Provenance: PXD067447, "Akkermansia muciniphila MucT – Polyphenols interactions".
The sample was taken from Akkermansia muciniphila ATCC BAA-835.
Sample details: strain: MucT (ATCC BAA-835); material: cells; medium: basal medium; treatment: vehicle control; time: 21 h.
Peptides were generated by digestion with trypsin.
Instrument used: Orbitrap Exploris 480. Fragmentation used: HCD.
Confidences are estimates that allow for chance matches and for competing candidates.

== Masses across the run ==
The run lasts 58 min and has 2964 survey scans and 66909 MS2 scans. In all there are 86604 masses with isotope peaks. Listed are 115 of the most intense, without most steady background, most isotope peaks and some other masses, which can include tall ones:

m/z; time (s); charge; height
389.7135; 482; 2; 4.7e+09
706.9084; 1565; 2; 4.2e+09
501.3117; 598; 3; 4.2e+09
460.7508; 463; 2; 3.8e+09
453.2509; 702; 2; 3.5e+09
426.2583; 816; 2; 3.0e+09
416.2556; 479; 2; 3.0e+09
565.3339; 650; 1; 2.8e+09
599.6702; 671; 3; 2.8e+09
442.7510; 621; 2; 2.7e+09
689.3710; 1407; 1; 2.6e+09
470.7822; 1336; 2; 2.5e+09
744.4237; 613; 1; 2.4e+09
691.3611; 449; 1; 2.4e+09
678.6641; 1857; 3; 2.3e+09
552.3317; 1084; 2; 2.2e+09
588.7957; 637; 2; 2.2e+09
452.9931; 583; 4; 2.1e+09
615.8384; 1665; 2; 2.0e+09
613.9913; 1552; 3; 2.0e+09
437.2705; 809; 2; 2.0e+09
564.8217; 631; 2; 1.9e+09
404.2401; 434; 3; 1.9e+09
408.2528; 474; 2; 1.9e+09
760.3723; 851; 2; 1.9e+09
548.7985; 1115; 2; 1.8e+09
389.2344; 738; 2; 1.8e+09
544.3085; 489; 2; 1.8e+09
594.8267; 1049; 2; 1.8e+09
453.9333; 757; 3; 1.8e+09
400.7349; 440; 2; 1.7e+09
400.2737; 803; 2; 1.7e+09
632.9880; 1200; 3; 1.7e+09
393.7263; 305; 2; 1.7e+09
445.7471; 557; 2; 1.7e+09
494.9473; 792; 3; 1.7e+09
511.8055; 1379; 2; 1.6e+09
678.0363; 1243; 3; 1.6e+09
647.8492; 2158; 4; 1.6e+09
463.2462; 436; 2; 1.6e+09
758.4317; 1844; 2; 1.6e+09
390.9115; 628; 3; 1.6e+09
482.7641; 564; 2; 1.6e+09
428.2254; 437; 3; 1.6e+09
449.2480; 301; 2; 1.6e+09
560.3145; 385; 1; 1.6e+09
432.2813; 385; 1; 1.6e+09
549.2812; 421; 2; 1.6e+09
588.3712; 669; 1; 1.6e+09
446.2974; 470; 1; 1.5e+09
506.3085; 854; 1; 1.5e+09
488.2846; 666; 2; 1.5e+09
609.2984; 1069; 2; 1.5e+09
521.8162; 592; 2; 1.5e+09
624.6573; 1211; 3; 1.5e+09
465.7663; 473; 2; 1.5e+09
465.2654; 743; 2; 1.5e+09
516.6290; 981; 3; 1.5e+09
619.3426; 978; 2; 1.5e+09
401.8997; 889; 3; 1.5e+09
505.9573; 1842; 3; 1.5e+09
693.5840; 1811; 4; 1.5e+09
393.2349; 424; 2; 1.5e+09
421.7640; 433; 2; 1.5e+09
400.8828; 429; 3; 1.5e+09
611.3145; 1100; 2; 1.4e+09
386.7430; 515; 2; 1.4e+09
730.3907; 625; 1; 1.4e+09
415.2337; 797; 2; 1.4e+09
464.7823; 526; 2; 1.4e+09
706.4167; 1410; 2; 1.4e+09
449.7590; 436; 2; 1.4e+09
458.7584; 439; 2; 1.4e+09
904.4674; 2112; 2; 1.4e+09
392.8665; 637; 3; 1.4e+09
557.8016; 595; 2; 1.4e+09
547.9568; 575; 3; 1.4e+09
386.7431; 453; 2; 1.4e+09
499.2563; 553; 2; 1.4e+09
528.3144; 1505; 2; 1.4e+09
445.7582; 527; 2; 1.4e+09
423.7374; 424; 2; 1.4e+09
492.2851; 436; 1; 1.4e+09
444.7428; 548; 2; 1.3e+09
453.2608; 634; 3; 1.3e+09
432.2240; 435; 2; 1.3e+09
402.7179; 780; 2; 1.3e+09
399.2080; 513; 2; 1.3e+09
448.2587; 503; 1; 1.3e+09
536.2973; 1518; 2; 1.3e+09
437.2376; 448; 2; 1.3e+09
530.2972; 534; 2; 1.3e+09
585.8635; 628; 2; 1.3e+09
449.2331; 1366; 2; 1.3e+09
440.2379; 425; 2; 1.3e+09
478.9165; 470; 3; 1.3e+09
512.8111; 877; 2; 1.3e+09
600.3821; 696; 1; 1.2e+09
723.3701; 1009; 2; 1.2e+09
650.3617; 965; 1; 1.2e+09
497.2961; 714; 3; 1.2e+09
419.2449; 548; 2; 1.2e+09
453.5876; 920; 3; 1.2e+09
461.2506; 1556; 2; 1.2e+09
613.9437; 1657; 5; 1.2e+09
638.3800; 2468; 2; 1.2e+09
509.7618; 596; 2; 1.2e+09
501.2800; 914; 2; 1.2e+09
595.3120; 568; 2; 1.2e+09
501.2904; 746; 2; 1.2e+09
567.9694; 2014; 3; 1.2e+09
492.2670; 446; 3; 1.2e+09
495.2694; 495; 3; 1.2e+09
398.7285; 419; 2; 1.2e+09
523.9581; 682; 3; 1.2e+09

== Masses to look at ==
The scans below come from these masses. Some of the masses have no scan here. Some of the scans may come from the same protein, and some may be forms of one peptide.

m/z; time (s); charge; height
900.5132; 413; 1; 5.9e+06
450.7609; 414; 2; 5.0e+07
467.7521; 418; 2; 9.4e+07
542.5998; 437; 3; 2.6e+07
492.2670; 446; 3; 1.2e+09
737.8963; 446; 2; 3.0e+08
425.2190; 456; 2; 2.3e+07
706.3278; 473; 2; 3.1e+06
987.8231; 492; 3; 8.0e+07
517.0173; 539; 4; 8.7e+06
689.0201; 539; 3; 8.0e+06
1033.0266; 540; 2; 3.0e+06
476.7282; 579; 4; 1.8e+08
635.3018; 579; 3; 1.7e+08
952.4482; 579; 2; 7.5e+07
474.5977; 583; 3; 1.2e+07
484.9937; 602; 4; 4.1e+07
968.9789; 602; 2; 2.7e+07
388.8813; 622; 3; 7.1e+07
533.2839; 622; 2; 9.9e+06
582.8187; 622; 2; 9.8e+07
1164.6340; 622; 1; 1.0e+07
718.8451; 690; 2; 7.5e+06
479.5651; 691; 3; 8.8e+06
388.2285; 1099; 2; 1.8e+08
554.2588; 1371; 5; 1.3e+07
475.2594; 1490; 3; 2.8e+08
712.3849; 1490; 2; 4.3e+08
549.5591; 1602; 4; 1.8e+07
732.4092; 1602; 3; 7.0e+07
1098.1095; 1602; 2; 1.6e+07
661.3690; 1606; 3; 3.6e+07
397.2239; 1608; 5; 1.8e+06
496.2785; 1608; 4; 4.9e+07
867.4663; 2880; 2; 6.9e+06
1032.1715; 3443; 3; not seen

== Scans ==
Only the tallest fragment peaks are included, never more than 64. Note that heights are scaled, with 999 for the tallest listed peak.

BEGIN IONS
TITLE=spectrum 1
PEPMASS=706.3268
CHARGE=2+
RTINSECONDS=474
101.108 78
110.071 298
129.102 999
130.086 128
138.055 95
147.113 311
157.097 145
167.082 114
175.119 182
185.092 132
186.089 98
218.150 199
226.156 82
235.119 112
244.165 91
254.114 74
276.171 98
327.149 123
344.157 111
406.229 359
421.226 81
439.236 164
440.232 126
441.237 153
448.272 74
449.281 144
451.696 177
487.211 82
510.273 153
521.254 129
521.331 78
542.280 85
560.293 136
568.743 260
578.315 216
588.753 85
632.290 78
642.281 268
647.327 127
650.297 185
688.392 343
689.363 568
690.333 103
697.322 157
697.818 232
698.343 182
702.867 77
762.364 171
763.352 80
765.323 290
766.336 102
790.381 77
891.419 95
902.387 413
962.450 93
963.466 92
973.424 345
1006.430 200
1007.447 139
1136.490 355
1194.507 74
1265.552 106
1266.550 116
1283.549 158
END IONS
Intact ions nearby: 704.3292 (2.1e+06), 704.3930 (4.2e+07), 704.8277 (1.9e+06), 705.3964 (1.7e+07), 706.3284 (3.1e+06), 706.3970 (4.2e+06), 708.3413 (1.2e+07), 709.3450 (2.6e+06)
Shortlist:
1) KFYAHDEN(+0.98)STAK [0.99]
Protein: Small ribosomal subunit protein uS17 (rpsQ, B2UMT0)
Peak identities: y1+ = 147.113, y2+ = 218.150, y4+ = 406.229, y5+ = 521.254, y6+ = 650.297, y7+ = 765.323, y8+ = 902.387, y8++ = 451.696, y9+ = 973.424, y9++ = 487.211, y10+ = 1136.490, y10++ = 568.743, y11+ = 1283.549, y11++ = 642.281, b2+ = 276.171, b3+ = 439.236, b4+ = 510.273, b5+ = 647.327, b6+ = 762.364, b8+ = 1006.430, b10+ = 1194.507, b11+ = 1265.552, y1-H2O+ = 129.102, y1-NH3+ = 130.086, y6-H2O+ = 632.290, y11-NH3+ = 1266.550, b3-H2O+ = 421.226, b10-H2O++ = 588.753, a1+ = 101.108, precursor-H2O++ = 697.322, precursor-NH3++ = 697.818, imm(H) = 110.071

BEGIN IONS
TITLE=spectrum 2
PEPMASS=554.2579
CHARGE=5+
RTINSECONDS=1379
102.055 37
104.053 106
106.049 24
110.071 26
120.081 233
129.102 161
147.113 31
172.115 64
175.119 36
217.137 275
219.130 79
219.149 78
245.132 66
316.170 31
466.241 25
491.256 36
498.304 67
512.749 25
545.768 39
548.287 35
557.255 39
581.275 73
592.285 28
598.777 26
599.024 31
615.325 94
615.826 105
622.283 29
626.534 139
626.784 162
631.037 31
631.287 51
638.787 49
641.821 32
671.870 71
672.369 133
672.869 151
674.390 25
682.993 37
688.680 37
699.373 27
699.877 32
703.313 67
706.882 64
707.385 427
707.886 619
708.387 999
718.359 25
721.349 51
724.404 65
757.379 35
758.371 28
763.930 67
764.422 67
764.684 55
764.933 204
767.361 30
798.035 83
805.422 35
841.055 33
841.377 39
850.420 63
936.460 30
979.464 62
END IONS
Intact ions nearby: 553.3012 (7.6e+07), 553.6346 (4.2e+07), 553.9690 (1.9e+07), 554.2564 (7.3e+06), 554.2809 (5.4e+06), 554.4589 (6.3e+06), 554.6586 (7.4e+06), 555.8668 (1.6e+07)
Shortlist:
1) FVETEDEREVKEDGYFRGDSGFR [0.90]
Protein: Pseudouridine synthase (Amuc_0242, B2UMD6)
Peak identities: y1+ = 175.119, y4+ = 466.241, y5+ = 581.275, y11++ = 638.787, y12++ = 703.313, y13++ = 767.361, y17+++ = 682.993, y18+++ = 721.349, y20+++ = 798.035, y21+++ = 841.055, a2+ = 219.149, imm(E) = 102.055, imm(F) = 120.081

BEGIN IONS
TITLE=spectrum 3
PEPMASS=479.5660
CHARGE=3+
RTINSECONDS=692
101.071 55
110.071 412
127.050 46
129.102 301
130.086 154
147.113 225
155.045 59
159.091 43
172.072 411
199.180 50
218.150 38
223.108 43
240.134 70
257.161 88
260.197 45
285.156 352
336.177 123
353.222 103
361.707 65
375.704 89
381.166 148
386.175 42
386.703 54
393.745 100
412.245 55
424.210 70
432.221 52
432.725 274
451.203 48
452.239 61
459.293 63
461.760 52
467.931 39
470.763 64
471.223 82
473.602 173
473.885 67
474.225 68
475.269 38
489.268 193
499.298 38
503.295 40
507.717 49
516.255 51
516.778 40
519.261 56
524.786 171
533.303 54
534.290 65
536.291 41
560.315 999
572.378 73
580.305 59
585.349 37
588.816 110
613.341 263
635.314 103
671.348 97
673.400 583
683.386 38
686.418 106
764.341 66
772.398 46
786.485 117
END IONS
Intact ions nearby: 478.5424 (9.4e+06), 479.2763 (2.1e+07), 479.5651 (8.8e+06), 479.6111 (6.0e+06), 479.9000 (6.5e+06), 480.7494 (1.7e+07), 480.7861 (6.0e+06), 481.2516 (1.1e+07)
Shortlist: unknown

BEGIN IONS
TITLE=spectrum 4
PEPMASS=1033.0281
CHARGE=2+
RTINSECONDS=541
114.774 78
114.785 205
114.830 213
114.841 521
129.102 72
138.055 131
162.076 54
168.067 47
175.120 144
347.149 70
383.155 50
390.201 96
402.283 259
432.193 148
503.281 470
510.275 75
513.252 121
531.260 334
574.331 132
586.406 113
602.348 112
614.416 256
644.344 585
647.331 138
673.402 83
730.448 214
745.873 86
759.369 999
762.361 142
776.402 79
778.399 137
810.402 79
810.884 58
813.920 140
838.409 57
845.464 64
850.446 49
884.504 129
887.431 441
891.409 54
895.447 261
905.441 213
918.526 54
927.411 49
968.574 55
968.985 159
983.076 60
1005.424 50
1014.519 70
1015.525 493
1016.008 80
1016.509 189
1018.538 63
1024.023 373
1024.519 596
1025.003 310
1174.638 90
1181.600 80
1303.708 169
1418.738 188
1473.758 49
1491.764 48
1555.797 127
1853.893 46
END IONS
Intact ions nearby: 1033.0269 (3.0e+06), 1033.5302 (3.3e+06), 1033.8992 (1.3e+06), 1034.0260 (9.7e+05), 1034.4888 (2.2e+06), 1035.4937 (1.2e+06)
Compared with scan 1, this peptide measures about 653.40 Da heavier. Recurring here: that scan's b4+, b5+ and b6+. Moved by the same mass, divided by the ion's charge: that scan's y5+ to 1174.638 (y11+ here), y6+ to 1303.708 (y12+ here), y7+ to 1418.738 (y13+ here), y8+ to 1555.797 (y14+ here), y8++ to 778.399 (y14++ here).
Shortlist:
1) KFYAHDENSTAKVGDKVR [0.99]
Protein: Small ribosomal subunit protein uS17 (rpsQ, B2UMT0)
Peak identities: y1+ = 175.120, y3+ = 402.283, y5+ = 574.331, y6+ = 673.402, y11+ = 1174.638, y12+ = 1303.708, y13+ = 1418.738, y14+ = 1555.797, y14++ = 778.399, y15++ = 813.920, y16++ = 895.447, y17++ = 968.985, b4+ = 510.275, b5+ = 647.331, b6+ = 762.361, b7+ = 891.409, b16-H2O++ = 887.431, precursor-H2O++ = 1024.023, precursor-NH3++ = 1024.519

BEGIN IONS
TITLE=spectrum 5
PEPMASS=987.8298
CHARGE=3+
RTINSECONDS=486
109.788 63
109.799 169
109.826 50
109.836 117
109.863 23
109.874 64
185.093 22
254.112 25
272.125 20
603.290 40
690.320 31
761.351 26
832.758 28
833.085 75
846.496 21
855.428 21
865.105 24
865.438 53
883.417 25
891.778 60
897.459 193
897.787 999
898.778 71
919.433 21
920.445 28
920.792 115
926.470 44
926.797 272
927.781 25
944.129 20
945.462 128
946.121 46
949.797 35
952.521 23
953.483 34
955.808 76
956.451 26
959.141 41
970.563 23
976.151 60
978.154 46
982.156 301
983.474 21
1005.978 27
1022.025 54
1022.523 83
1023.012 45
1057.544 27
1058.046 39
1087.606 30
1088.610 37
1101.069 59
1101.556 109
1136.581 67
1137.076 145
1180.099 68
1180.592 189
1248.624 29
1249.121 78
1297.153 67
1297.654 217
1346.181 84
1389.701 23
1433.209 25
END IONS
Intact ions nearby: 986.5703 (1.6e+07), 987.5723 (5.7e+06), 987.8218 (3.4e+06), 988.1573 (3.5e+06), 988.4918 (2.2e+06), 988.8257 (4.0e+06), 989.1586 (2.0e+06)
Shortlist: not identified

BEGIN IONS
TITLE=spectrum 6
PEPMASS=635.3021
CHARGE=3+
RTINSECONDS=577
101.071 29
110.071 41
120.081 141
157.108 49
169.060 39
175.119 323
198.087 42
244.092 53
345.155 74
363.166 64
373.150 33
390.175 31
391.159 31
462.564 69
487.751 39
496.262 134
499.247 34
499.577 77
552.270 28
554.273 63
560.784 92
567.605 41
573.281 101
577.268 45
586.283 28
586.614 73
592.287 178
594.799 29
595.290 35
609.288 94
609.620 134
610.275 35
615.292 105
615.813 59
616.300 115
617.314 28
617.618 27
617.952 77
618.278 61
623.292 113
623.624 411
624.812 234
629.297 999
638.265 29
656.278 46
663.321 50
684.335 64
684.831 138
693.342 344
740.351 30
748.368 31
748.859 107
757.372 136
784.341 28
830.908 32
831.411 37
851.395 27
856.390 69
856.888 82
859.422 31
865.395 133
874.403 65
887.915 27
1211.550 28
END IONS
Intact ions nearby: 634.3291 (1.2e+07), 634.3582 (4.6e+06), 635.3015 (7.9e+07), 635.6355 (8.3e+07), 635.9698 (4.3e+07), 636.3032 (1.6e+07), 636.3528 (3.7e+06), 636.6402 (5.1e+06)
Shortlist:
1) EGGFQHQEGGFRENRR [0.99]
Protein: Pseudouridine synthase (Amuc_0242, B2UMD6)
Peak identities: y1+ = 175.119, y8++ = 496.262, y9++ = 560.784, y10++ = 624.812, y11++ = 693.342, y12++ = 757.372, y13++ = 830.908, y13+++ = 554.273, y14++ = 859.422, y14+++ = 573.281, y15+++ = 592.287, b3+ = 244.092, b4+ = 391.159, b6+ = 656.278, b7+ = 784.341, b15++ = 865.395, y1-H2O+ = 157.108, y8-NH3++ = 487.751, y9-NH3++ = 552.270, y10-H2O++ = 615.813, y10-NH3++ = 616.300, y11-H2O++ = 684.335, y11-NH3++ = 684.831, y12-H2O++ = 748.368, y12-NH3++ = 748.859, b2-H2O+ = 169.060, b4-H2O+ = 373.150, b6-H2O+ = 638.265, b15-H2O++ = 856.390, a4+ = 363.166, precursor-H2O+++ = 629.297, int GGFQ = 390.175, imm(Q) = 101.071, imm(H) = 110.071, imm(F) = 120.081, y13++ 13C = 831.411, b15-H2O++ 13C = 856.888

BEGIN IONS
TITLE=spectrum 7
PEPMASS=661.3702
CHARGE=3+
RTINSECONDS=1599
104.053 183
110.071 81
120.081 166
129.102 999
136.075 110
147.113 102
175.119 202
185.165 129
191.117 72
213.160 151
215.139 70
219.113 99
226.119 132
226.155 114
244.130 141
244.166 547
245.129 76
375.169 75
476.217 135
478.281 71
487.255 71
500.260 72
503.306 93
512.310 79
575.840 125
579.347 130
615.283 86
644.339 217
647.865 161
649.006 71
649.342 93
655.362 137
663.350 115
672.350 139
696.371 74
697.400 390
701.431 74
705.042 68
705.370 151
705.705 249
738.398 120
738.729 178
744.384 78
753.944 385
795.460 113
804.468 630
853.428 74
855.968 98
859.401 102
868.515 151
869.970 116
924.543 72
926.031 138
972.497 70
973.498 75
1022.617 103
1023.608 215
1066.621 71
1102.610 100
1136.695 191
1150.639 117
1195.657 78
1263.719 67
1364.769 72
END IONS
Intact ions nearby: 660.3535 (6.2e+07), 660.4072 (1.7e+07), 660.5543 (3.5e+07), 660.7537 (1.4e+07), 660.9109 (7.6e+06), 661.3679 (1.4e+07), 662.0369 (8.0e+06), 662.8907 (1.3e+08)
Shortlist:
1) MDKTIVVEYVARVPHPK [0.99]
Protein: Small ribosomal subunit protein uS17 (rpsQ, B2UMT0)
Peak identities: y1+ = 147.113, y2+ = 244.166, y3++ = 191.117, y4+ = 478.281, y9+ = 1066.621, y10+ = 1195.657, y11++ = 647.865, y12++ = 697.400, y13++ = 753.944, y15++ = 868.515, y15+++ = 579.347, y16++ = 926.031, b3+ = 375.169, b4+ = 476.217, b15++ = 869.970, y1-H2O+ = 129.102, y2-H2O+ = 226.155, y14-H2O++ = 795.460, precursor-H2O+++ = 655.362, imm(M) = 104.053, imm(H) = 110.071, imm(Y) = 136.075

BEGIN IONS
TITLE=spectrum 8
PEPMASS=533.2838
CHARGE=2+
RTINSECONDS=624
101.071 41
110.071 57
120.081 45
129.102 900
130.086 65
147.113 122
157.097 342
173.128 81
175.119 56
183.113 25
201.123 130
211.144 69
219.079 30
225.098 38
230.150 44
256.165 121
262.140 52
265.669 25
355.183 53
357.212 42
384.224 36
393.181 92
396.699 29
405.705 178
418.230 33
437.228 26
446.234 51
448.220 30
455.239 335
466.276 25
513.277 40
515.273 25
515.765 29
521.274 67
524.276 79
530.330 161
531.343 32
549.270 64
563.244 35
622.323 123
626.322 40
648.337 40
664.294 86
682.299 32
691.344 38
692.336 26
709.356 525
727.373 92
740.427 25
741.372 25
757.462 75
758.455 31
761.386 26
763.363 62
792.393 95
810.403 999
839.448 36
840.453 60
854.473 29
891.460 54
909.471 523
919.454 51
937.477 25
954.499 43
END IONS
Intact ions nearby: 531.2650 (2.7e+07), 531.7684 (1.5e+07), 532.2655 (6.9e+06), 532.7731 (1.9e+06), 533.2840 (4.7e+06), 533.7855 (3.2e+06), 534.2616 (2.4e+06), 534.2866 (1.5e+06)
Shortlist:
1) GVVTSTKMDK [0.99]
Protein: Small ribosomal subunit protein uS17 (rpsQ, B2UMT0)
Peak identities: y1+ = 147.113, y2+ = 262.140, y3+ = 393.181, y4+ = 521.274, y5+ = 622.323, y6+ = 709.356, y6++ = 355.183, y7+ = 810.403, y7++ = 405.705, y8+ = 909.471, y8++ = 455.239, b2+ = 157.097, b3+ = 256.165, b4+ = 357.212, b9+ = 919.454, y1-NH3+ = 130.086, y6-H2O+ = 691.344, y7-H2O+ = 792.393, y7-H2O++ = 396.699, y8-H2O+ = 891.460, y8-H2O++ = 446.234, a2+ = 129.102, precursor-H2O++ = 524.276, int VT-CO = 173.128, int VT-H2O = 183.113, int VT = 201.123, int TK = 230.150, int TSTK = 418.230, int STKM = 448.220

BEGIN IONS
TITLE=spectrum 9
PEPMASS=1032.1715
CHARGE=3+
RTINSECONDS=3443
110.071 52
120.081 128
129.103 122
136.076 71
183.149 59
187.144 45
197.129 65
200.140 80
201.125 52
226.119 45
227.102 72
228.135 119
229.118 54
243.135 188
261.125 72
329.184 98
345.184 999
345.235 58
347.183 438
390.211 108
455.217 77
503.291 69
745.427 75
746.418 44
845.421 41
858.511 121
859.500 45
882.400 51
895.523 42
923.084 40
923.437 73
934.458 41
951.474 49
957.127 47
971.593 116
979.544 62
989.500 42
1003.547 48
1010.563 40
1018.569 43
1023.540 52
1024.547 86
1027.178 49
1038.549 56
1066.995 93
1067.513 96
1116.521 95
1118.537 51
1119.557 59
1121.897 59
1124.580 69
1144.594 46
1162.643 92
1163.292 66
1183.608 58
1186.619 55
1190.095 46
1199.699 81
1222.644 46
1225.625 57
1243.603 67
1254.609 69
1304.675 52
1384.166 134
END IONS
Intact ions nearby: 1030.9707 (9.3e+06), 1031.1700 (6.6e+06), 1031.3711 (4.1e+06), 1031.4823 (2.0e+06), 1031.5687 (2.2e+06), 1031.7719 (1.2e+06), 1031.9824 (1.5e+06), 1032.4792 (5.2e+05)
Shortlist: none found

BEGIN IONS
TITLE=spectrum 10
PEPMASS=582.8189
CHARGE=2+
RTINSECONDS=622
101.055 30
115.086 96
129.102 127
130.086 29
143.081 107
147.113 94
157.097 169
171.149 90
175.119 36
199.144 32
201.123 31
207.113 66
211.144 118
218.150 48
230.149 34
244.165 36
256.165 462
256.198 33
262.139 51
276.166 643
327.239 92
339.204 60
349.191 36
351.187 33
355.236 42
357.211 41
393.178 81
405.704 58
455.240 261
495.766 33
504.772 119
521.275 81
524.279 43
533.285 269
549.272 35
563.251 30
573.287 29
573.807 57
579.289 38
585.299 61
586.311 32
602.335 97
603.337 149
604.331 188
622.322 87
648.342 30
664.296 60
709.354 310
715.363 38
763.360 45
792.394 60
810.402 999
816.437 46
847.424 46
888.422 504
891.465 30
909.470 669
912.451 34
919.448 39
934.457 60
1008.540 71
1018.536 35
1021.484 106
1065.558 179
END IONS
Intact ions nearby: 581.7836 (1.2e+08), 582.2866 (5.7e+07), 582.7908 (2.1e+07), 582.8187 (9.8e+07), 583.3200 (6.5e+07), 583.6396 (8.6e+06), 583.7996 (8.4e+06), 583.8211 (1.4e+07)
Against scan 8, this peptide measures about 99.07 Da heavier. The two peak together, so the shorter may have broken off the longer in the ion source. Shared peaks include that scan's y3+, y4+, y5+, y6+, y7+, y7++, y8+ and y8++. Moved by the same mass: that scan's b2+ to 256.165 (b3+ here), b3+ to 355.236 (b4+ here).
Shortlist:
1) VGVVTSTKMDK [0.99]
Protein: Small ribosomal subunit protein uS17 (rpsQ, B2UMT0)
Peak identities: y1+ = 147.113, y2+ = 262.139, y3+ = 393.178, y4+ = 521.275, y5+ = 622.322, y6+ = 709.354, y7+ = 810.402, y7++ = 405.704, y8+ = 909.470, y8++ = 455.240, y9+ = 1008.540, y9++ = 504.772, y10+ = 1065.558, y10++ = 533.285, b2+ = 157.097, b3+ = 256.165, b4+ = 355.236, y1-NH3+ = 130.086, y7-H2O+ = 792.394, y8-H2O+ = 891.465, y9-H2O++ = 495.766, y10-H2O++ = 524.279, a2+ = 129.102, a4+ = 327.239, precursor-H2O++ = 573.807, int VV-CO = 171.149, int VV = 199.144, int VT = 201.123, int TK = 230.149, int GVVT = 357.211

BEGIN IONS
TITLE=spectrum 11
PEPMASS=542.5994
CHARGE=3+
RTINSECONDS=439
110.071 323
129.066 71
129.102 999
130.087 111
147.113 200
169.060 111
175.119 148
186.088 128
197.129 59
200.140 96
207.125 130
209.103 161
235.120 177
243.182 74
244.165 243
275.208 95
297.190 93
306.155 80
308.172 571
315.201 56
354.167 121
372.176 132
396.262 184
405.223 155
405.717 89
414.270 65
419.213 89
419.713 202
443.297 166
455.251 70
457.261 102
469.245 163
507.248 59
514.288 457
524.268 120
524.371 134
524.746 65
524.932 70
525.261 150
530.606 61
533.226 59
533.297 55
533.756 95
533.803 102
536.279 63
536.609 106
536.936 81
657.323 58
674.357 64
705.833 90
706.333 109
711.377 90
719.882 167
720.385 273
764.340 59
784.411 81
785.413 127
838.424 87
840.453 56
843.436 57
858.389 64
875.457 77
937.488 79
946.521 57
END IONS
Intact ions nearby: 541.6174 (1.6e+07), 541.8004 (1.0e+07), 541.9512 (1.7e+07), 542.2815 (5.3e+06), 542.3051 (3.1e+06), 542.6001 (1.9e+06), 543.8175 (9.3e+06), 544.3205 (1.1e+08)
Shortlist:
1) SKKFYAHDENSTAK [0.60]
2) something unlisted [0.40]
Protein: Small ribosomal subunit protein uS17 (rpsQ, B2UMT0), if the peptide is right
Peak identities: y1+ = 147.113, y7+ = 764.340, y12++ = 705.833, y1-H2O+ = 129.102, y1-NH3+ = 130.087, y2-H2O+ = 200.140, precursor-H2O+++ = 536.609, precursor-NH3+++ = 536.936, imm(H) = 110.071, y12++ 13C = 706.333

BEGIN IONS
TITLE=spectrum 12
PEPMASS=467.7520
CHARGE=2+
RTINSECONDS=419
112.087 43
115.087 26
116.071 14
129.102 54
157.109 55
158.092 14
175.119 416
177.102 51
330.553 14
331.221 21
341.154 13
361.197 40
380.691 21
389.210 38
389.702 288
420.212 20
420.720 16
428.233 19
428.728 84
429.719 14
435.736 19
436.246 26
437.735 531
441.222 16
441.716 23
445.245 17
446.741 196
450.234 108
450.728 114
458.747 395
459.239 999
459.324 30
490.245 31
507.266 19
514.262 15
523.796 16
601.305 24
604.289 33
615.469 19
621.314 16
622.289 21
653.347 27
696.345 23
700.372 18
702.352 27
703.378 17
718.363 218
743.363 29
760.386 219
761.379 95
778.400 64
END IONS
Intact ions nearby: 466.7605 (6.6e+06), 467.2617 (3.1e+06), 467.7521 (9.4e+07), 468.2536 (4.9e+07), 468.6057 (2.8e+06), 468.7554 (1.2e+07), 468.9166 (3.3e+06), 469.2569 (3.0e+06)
Shortlist:
1) GFRENRR [0.25]
2) something unlisted [0.75]
Protein: Pseudouridine synthase (Amuc_0242, B2UMD6), if the peptide is right
Peak identities: y1+ = 175.119, y2+ = 331.221, b3+ = 361.197, b4+ = 490.245, b5+ = 604.289, b6+ = 760.386, b6++ = 380.691, y1-H2O+ = 157.109, y1-NH3+ = 158.092, y3-NH3+ = 428.233, b6-NH3+ = 743.363, a2+ = 177.102, precursor-H2O++ = 458.747, precursor-NH3++ = 459.239, imm(R-NH3) = 112.087

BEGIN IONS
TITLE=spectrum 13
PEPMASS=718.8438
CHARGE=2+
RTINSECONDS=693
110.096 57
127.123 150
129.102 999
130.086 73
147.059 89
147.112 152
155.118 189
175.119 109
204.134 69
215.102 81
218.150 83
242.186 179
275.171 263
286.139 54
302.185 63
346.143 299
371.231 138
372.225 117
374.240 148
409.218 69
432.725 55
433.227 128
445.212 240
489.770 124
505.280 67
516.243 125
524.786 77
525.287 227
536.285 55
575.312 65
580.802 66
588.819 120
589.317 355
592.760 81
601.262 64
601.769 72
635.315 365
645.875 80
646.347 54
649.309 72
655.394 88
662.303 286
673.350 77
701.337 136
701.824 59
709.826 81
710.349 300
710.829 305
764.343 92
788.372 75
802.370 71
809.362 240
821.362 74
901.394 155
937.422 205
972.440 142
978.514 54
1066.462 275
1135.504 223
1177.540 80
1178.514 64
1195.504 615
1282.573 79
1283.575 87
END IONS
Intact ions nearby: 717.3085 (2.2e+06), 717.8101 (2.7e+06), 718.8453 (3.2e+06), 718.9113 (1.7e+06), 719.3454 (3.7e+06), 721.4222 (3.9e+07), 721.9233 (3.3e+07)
Shortlist:
1) (+26.02)-KFYAHDENSTAK [0.80]
2) something unlisted [0.20]
Protein: Small ribosomal subunit protein uS17 (rpsQ, B2UMT0), if the peptide is right
Peak identities: y1+ = 147.112, y2+ = 218.150, y6+ = 649.309, y7+ = 764.343, y8+ = 901.394, y9+ = 972.440, y10+ = 1135.504, y11+ = 1282.573, b1+ = 155.118, b2+ = 302.185, b4+ = 536.285, b5+ = 673.350, b6+ = 788.372, y1-H2O+ = 129.102, y1-NH3+ = 130.086, b10-H2O++ = 601.262, a1+ = 127.123, b10-H2O++ 13C = 601.769, y11+ 13C = 1283.575

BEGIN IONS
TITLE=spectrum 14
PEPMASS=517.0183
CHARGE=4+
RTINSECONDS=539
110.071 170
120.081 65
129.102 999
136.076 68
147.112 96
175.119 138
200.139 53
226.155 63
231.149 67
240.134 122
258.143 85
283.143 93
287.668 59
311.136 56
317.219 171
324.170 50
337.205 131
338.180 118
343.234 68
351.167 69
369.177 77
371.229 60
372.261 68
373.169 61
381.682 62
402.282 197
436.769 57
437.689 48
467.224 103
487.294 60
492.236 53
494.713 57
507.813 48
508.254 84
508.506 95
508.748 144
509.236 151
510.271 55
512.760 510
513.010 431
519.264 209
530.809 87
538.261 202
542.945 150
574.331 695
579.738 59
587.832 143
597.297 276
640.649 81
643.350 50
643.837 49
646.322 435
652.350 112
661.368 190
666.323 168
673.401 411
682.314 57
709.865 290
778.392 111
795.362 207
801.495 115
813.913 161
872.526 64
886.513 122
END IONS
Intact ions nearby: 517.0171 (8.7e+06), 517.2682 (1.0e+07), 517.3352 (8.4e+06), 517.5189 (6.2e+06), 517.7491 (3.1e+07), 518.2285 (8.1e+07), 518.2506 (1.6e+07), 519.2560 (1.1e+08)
The same neutral mass as scan 4, at another charge and at about the same time. The peaks in common include scan 4's b4+, y1+, y3+, y5+, y6+, y14++ and y15++.
Shortlist:
1) KFYAHDENSTAKVGDKVR [0.99]
Protein: Small ribosomal subunit protein uS17 (rpsQ, B2UMT0)
Peak identities: y1+ = 175.119, y3+ = 402.282, y5+ = 574.331, y5++ = 287.668, y6+ = 673.401, y6++ = 337.205, y7+ = 801.495, y8+ = 872.526, y8++ = 436.769, y9++ = 487.294, y10++ = 530.809, y11++ = 587.832, y12++ = 652.350, y13++ = 709.865, y14++ = 778.392, y14+++ = 519.264, y15++ = 813.913, y15+++ = 542.945, y16+++ = 597.297, y17+++ = 646.322, b4+ = 510.271, b5++ = 324.170, b6++ = 381.682, y12-H2O++ = 643.350, y12-NH3++ = 643.837, b6-NH3++ = 373.169, b7-NH3++ = 437.689, b8-NH3++ = 494.713, precursor-NH3++++ = 512.760, int AK = 200.139, imm(H) = 110.071, imm(F) = 120.081, imm(Y) = 136.076, precursor-NH3++++ 13C = 513.010

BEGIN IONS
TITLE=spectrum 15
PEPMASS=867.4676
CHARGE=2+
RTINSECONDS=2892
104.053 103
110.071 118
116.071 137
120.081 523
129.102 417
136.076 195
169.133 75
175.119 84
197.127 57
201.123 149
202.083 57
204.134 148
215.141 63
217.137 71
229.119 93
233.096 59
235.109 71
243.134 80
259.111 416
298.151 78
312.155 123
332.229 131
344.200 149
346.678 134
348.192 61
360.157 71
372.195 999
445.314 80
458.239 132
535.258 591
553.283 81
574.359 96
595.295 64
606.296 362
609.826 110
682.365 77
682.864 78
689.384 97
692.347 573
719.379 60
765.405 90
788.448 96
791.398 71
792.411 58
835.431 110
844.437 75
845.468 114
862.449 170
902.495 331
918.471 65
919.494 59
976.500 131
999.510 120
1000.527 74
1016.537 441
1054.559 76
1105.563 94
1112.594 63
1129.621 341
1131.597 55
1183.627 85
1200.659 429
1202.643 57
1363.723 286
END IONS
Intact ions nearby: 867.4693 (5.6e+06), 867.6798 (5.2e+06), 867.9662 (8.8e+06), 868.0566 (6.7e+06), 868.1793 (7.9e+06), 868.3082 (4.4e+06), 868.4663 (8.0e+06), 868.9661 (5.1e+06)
Shortlist: unidentified

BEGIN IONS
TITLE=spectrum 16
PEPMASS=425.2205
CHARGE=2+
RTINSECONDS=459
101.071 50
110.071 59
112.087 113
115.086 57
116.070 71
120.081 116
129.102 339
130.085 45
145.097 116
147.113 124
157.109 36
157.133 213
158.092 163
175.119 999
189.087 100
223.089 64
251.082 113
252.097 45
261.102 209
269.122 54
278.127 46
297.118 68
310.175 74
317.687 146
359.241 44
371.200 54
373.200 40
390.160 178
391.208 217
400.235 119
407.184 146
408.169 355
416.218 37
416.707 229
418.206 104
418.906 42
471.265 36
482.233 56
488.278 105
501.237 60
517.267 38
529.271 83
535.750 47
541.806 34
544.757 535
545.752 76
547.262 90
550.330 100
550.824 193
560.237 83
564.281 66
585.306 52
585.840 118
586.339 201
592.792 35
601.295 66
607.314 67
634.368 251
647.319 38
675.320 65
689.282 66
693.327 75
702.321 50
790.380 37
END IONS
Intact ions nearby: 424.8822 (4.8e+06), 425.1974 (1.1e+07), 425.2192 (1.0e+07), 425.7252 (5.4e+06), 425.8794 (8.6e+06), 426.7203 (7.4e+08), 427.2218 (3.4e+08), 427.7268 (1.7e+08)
Shortlist:
1) REGGFQR [0.90]
Protein: Pseudouridine synthase (Amuc_0242, B2UMD6)
Peak identities: y1+ = 175.119, y6+ = 693.327, b5+ = 547.262, b6+ = 675.320, y1-H2O+ = 157.109, y1-NH3+ = 158.092, b2-NH3+ = 269.122, precursor-H2O++ = 416.218, precursor-NH3++ = 416.707, imm(Q) = 101.071, imm(R-NH3) = 112.087, imm(F) = 120.081

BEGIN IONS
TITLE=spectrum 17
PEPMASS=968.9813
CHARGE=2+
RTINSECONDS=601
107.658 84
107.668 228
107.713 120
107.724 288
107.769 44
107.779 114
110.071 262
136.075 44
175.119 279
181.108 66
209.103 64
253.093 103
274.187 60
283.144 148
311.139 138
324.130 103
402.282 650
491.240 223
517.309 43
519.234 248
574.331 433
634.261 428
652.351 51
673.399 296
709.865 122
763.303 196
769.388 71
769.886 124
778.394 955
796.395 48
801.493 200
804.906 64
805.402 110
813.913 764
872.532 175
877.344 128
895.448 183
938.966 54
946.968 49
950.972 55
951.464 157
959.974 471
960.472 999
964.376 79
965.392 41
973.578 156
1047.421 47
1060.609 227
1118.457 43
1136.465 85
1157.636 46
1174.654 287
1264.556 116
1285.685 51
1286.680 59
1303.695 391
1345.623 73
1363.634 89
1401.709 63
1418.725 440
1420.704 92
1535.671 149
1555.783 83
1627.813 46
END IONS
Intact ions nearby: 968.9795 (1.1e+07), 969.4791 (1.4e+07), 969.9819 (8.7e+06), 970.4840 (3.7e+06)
Compared with scan 4, this peptide measures about 128.09 Da lighter. The peaks in common include that scan's y6+, y11+, y12+, y13+, y14+, y14++, y15++ and y16++. Shifted by that mass: scan 4's b5+ to 519.234 (b4+ here), b6+ to 634.261 (b5+ here), b7+ to 763.303 (b6+ here).
Shortlist:
1) FYAHDENSTAKVGDKVR [0.99]
Protein: Small ribosomal subunit protein uS17 (rpsQ, B2UMT0)
Peak identities: y1+ = 175.119, y2+ = 274.187, y3+ = 402.282, y4+ = 517.309, y5+ = 574.331, y6+ = 673.399, y7+ = 801.493, y8+ = 872.532, y9+ = 973.578, y10+ = 1060.609, y11+ = 1174.654, y12+ = 1303.695, y12++ = 652.351, y13+ = 1418.725, y13++ = 709.865, y14+ = 1555.783, y14++ = 778.394, y15++ = 813.913, y16++ = 895.448, b2+ = 311.139, b4+ = 519.234, b5+ = 634.261, b6+ = 763.303, b7+ = 877.344, b8+ = 964.376, b10+ = 1136.465, b11+ = 1264.556, b12+ = 1363.634, b14+ = 1535.671, y11-NH3+ = 1157.636, y12-H2O+ = 1285.685, y12-NH3+ = 1286.680, y14-H2O++ = 769.388, y14-NH3++ = 769.886, y15-H2O++ = 804.906, y15-NH3++ = 805.402, b9-H2O+ = 1047.421, b10-H2O+ = 1118.457, b12-H2O+ = 1345.623, a2+ = 283.144, a4+ = 491.240, precursor-H2O++ = 959.974, precursor-NH3++ = 960.472, int AH-CO = 181.108, int AH = 209.103, int HD = 253.093, int AHD = 324.130, imm(H) = 110.071, imm(Y) = 136.075

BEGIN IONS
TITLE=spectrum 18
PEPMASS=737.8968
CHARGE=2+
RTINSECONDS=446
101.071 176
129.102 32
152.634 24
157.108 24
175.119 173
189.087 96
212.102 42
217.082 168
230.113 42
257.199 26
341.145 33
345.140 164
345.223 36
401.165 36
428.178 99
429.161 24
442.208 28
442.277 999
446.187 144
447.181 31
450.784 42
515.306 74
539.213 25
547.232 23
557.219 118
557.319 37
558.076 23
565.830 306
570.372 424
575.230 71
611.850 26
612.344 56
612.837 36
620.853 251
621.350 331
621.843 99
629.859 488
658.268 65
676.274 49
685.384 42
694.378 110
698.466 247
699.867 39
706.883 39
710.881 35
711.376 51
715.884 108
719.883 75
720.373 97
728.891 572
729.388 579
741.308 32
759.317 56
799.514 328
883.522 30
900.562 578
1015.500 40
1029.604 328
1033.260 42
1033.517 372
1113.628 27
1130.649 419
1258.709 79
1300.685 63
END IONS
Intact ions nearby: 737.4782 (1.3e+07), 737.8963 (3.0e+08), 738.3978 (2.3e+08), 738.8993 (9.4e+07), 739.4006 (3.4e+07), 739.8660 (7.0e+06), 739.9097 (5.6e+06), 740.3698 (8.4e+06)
Shortlist:
1) SEQTETTKKPGLR [0.99]
Protein: Small ribosomal subunit protein uS17 (rpsQ, B2UMT0)
Peak identities: y1+ = 175.119, y3+ = 345.223, y4+ = 442.277, y5+ = 570.372, y6+ = 698.466, y7+ = 799.514, y8+ = 900.562, y8++ = 450.784, y9+ = 1029.604, y9++ = 515.306, y10+ = 1130.649, y10++ = 565.830, y11+ = 1258.709, y11++ = 629.859, y12++ = 694.378, b2+ = 217.082, b3+ = 345.140, b4+ = 446.187, b5+ = 575.230, b6+ = 676.274, b9+ = 1033.517, y1-H2O+ = 157.108, y10-NH3+ = 1113.628, y10-NH3++ = 557.319, y11-H2O++ = 620.853, y11-NH3++ = 621.350, b4-H2O+ = 428.178, b4-NH3+ = 429.161, b5-H2O+ = 557.219, b6-H2O+ = 658.268, b7-H2O+ = 759.317, b9-H2O+ = 1015.500, a2+ = 189.087, a5+ = 547.232, precursor-H2O++ = 728.891, precursor-NH3++ = 729.388, int QT-H2O = 212.102, int QT = 230.113, int KK = 257.199, imm(Q) = 101.071

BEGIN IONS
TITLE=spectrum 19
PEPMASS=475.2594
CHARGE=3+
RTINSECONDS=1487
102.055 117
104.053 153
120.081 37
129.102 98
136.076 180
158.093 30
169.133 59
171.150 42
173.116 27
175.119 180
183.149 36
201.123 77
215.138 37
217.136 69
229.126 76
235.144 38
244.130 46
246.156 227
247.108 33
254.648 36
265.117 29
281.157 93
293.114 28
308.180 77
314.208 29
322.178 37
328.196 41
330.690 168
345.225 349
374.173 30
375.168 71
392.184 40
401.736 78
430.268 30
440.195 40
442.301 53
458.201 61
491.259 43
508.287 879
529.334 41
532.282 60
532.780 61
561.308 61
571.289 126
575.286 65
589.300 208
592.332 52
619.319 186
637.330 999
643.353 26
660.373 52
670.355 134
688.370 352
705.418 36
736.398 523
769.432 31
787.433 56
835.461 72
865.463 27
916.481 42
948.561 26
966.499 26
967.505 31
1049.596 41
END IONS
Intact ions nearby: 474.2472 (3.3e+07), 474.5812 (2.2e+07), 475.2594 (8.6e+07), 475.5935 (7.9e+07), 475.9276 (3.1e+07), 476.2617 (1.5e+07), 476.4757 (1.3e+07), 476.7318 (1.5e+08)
Against scan 7, the neutral mass is about 558.33 Da lighter. The peaks in common include that scan's b3+. Shifted by that mass: scan 7's y9+ to 508.287 (y4+ here), y10+ to 637.330 (y5+ here).
Shortlist:
1) MDKTIVVEYVAR [0.99]
Protein: Small ribosomal subunit protein uS17 (rpsQ, B2UMT0)
Peak identities: y1+ = 175.119, y2+ = 246.156, y3+ = 345.225, y3++ = 173.116, y4+ = 508.287, y4++ = 254.648, y5+ = 637.330, y6+ = 736.398, y7+ = 835.461, y8+ = 948.561, y9+ = 1049.596, b3+ = 375.168, b5+ = 589.300, b6+ = 688.370, b7+ = 787.433, b8+ = 916.481, y1-NH3+ = 158.093, y2-NH3+ = 229.126, y3-NH3+ = 328.196, y4-NH3+ = 491.259, y5-H2O+ = 619.319, b4-H2O+ = 458.201, b5-H2O+ = 571.289, b6-H2O+ = 670.355, b7-H2O+ = 769.432, a5+ = 561.308, a6+ = 660.373, int TI = 215.138, int DK = 244.130, int EY-CO = 265.117, int EY = 293.114, int TIV = 314.208, int VEY-H2O = 374.173, int VEY = 392.184, int KTIV = 442.301, imm(E) = 102.055, imm(M) = 104.053, imm(Y) = 136.076

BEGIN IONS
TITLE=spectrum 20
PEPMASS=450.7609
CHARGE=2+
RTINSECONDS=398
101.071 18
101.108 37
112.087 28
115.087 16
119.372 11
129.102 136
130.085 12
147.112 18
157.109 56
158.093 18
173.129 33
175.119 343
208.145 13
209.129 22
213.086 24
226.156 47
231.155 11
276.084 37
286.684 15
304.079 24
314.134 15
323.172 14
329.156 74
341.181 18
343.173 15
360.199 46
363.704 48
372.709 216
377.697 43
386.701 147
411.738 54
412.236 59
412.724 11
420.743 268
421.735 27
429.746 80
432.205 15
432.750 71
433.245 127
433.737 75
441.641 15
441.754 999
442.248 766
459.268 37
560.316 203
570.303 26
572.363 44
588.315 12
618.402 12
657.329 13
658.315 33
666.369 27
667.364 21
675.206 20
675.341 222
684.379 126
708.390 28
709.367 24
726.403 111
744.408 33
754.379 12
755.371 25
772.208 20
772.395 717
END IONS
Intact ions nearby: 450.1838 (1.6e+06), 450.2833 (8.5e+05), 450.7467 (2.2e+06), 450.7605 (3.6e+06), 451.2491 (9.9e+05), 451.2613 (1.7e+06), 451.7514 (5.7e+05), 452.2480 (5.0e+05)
Shortlist:
1) RGDGALRR [0.75]
2) something unlisted [0.25]
Protein: Pseudouridine synthase (Amuc_0242, B2UMD6), if the peptide is right
Peak identities: y1+ = 175.119, y5+ = 572.363, y5++ = 286.684, y7+ = 744.408, y7++ = 372.709, b3+ = 329.156, b6+ = 570.303, b7+ = 726.403, b7++ = 363.704, y1-H2O+ = 157.109, y1-NH3+ = 158.093, b7-H2O+ = 708.390, b7-NH3+ = 709.367, precursor-H2O++ = 441.754, precursor-NH3++ = 442.248, imm(R-NH3) = 112.087
Probable second peptide in the scan: KPDTVANR/2 at m/z 450.75, with b2+ = 226.156, b3+ = 341.181, y3+ = 360.199, y4+ = 459.268, y5+ = 560.316, y6+ = 675.341, y7+ = 772.395

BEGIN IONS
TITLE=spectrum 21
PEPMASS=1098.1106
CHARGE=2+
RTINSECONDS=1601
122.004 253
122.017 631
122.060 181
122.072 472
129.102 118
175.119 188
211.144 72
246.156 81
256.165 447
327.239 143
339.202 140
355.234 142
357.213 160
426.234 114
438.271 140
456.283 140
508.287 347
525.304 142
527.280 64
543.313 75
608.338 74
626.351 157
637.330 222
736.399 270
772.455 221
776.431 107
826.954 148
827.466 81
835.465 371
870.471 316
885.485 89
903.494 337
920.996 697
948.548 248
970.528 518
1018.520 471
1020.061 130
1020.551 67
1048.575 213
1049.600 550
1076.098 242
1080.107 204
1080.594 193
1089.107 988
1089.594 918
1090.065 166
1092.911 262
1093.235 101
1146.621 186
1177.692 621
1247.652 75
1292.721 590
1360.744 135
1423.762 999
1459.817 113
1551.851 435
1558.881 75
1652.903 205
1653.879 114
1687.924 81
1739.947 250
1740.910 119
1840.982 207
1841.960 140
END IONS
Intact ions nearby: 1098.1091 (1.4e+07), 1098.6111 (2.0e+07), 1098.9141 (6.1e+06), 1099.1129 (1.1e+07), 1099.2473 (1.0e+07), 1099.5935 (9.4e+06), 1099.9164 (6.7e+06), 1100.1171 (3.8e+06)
Against scan 19, this peptide measures about 771.45 Da heavier. The peaks in common include that scan's y1+, y2+, y4+, y5+, y6+, y7+, y8+ and y9+. Shifted by that mass: scan 19's b3+ to 1146.621 (b11+ here), b5+ to 1360.744 (b13+ here), b6+ to 1459.817 (b14+ here), b7+ to 1558.881 (b15+ here), b8+ to 1687.924 (b16+ here).
Shortlist:
1) VGVVTSTKMDKTIVVEYVAR [0.99]
Protein: Small ribosomal subunit protein uS17 (rpsQ, B2UMT0)
Peak identities: y1+ = 175.119, y2+ = 246.156, y4+ = 508.287, y5+ = 637.330, y6+ = 736.399, y7+ = 835.465, y8+ = 948.548, y9+ = 1049.600, y10+ = 1177.692, y11+ = 1292.721, y12+ = 1423.762, y13+ = 1551.851, y13++ = 776.431, y14+ = 1652.903, y14++ = 826.954, y15+ = 1739.947, y15++ = 870.471, y16+ = 1840.982, y16++ = 920.996, y17++ = 970.528, y18++ = 1020.061, y19++ = 1048.575, b3+ = 256.165, b4+ = 355.234, b5+ = 456.283, b6+ = 543.313, b8+ = 772.455, b9+ = 903.494, b10+ = 1018.520, b11+ = 1146.621, b13+ = 1360.744, b14+ = 1459.817, b15+ = 1558.881, b16+ = 1687.924, b5-H2O+ = 438.271, b6-H2O+ = 525.304, b7-H2O+ = 626.351, b9-H2O+ = 885.485, a2+ = 129.102, a4+ = 327.239, precursor-H2O++ = 1089.107, precursor-NH3++ = 1089.594, int GVVT = 357.213

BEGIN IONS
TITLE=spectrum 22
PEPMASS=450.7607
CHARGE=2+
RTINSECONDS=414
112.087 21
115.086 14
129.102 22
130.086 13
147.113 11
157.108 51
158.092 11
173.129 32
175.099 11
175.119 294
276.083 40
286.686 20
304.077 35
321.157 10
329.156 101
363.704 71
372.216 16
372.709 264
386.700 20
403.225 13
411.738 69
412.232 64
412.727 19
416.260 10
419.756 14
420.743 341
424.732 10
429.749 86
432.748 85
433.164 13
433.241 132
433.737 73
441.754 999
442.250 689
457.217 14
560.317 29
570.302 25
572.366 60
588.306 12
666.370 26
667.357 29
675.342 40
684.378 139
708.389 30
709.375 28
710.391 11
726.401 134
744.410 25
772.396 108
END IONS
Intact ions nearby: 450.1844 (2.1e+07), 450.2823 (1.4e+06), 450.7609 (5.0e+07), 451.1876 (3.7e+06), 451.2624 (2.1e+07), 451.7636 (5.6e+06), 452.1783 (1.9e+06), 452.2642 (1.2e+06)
Shortlist:
1) RGDGALRR [0.98]
Protein: Pseudouridine synthase (Amuc_0242, B2UMD6)
Peak identities: y1+ = 175.119, y5+ = 572.366, y5++ = 286.686, y7+ = 744.410, y7++ = 372.709, b3+ = 329.156, b5+ = 457.217, b6+ = 570.302, b7+ = 726.401, b7++ = 363.704, y1-H2O+ = 157.108, y1-NH3+ = 158.092, b7-H2O+ = 708.389, b7-NH3+ = 709.375, precursor-H2O++ = 441.754, precursor-NH3++ = 442.250, imm(R-NH3) = 112.087

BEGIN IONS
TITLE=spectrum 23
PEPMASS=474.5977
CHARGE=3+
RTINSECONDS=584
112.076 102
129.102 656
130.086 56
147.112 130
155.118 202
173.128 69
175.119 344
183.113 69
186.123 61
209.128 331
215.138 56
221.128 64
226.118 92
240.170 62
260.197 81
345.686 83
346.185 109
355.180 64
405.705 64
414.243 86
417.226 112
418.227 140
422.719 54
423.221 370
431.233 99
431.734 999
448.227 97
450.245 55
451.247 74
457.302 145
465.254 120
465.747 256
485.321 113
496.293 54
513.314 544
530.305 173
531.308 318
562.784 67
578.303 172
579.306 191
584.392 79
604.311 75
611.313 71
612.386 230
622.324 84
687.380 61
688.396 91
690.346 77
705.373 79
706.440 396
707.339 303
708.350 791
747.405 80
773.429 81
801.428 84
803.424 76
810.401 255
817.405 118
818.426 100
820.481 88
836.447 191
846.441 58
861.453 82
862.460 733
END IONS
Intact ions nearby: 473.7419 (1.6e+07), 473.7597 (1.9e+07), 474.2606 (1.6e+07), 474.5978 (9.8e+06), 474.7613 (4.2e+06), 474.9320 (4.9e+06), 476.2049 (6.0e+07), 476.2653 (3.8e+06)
Compared with scan 10, the neutral mass is about 257.15 Da heavier. Shared peaks include scan 10's y1+, y5+, y7+ and y7++. Moved by the same mass: scan 10's b2+ to 414.243 (b4+ here), b3+ to 513.314 (b5+ here), b4+ to 612.386 (b6+ here).
Shortlist:
1) TRVGVVTSTKMDK [0.90]
Protein: Small ribosomal subunit protein uS17 (rpsQ, B2UMT0)
Peak identities: y1+ = 147.112, y5+ = 622.324, y6++ = 355.180, y7+ = 810.401, y7++ = 405.705, b4+ = 414.243, b5+ = 513.314, b6+ = 612.386, y1-H2O+ = 129.102, y1-NH3+ = 130.086, y5-H2O+ = 604.311, b5-NH3+ = 496.293, a5+ = 485.321

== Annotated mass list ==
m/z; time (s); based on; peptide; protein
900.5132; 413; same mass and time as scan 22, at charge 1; RGDGALRR; Pseudouridine synthase (B2UMD6)
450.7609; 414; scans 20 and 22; RGDGALRR; Pseudouridine synthase (B2UMD6)
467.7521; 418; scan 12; GFRENRR (only a guess); Pseudouridine synthase (B2UMD6), if the peptide is right
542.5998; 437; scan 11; SKKFYAHDENSTAK (uncertain); rpsQ, if the peptide is right
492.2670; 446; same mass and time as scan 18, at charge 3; SEQTETTKKPGLR; rpsQ
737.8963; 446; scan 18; SEQTETTKKPGLR; rpsQ
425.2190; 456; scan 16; REGGFQR; Pseudouridine synthase (B2UMD6)
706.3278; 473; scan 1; KFYAHDEN(+0.98)STAK; rpsQ
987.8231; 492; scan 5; unlabelled; -
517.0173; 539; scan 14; KFYAHDENSTAKVGDKVR; rpsQ
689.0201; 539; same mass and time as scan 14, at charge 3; KFYAHDENSTAKVGDKVR; rpsQ
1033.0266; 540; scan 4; KFYAHDENSTAKVGDKVR; rpsQ
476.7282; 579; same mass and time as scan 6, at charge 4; EGGFQHQEGGFRENRR; Pseudouridine synthase (B2UMD6)
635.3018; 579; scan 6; EGGFQHQEGGFRENRR; Pseudouridine synthase (B2UMD6)
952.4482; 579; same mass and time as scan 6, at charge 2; EGGFQHQEGGFRENRR; Pseudouridine synthase (B2UMD6)
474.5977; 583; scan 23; TRVGVVTSTKMDK; rpsQ
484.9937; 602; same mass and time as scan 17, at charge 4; FYAHDENSTAKVGDKVR; rpsQ
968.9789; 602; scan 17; FYAHDENSTAKVGDKVR; rpsQ
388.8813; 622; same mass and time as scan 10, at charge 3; VGVVTSTKMDK; rpsQ
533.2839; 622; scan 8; GVVTSTKMDK; rpsQ
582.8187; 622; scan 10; VGVVTSTKMDK; rpsQ
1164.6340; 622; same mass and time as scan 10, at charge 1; VGVVTSTKMDK; rpsQ
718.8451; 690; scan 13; (+26.02)-KFYAHDENSTAK (uncertain); rpsQ, if the peptide is right
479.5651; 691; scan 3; unlabelled; -
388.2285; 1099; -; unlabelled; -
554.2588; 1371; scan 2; FVETEDEREVKEDGYFRGDSGFR; Pseudouridine synthase (B2UMD6)
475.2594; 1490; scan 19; MDKTIVVEYVAR; rpsQ
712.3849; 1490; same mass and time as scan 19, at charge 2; MDKTIVVEYVAR; rpsQ
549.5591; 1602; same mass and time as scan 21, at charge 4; VGVVTSTKMDKTIVVEYVAR; rpsQ
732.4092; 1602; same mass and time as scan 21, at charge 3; VGVVTSTKMDKTIVVEYVAR; rpsQ
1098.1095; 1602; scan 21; VGVVTSTKMDKTIVVEYVAR; rpsQ
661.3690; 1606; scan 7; MDKTIVVEYVARVPHPK; rpsQ
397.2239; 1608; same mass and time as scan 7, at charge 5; MDKTIVVEYVARVPHPK; rpsQ
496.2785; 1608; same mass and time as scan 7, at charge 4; MDKTIVVEYVARVPHPK; rpsQ
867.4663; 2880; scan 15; unlabelled; -
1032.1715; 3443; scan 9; unlabelled; -

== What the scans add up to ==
- Scans 1, 4, 7, 8, 10, 14, 17, 18, 19, 21 and 23: 10 peptides of Small ribosomal subunit protein uS17 (rpsQ, B2UMT0). These scans cover residues 2-14, 16-42 and 52-69 of its 90 residues. Scans 11 and 13 may belong here too.
- Scans 2, 6, 16 and 22: 4 peptides of Pseudouridine synthase (Amuc_0242, B2UMD6). These scans cover residues 299-321, 340-347 and 373-394 of its 467 residues. Scans 12 and 20 may belong here too.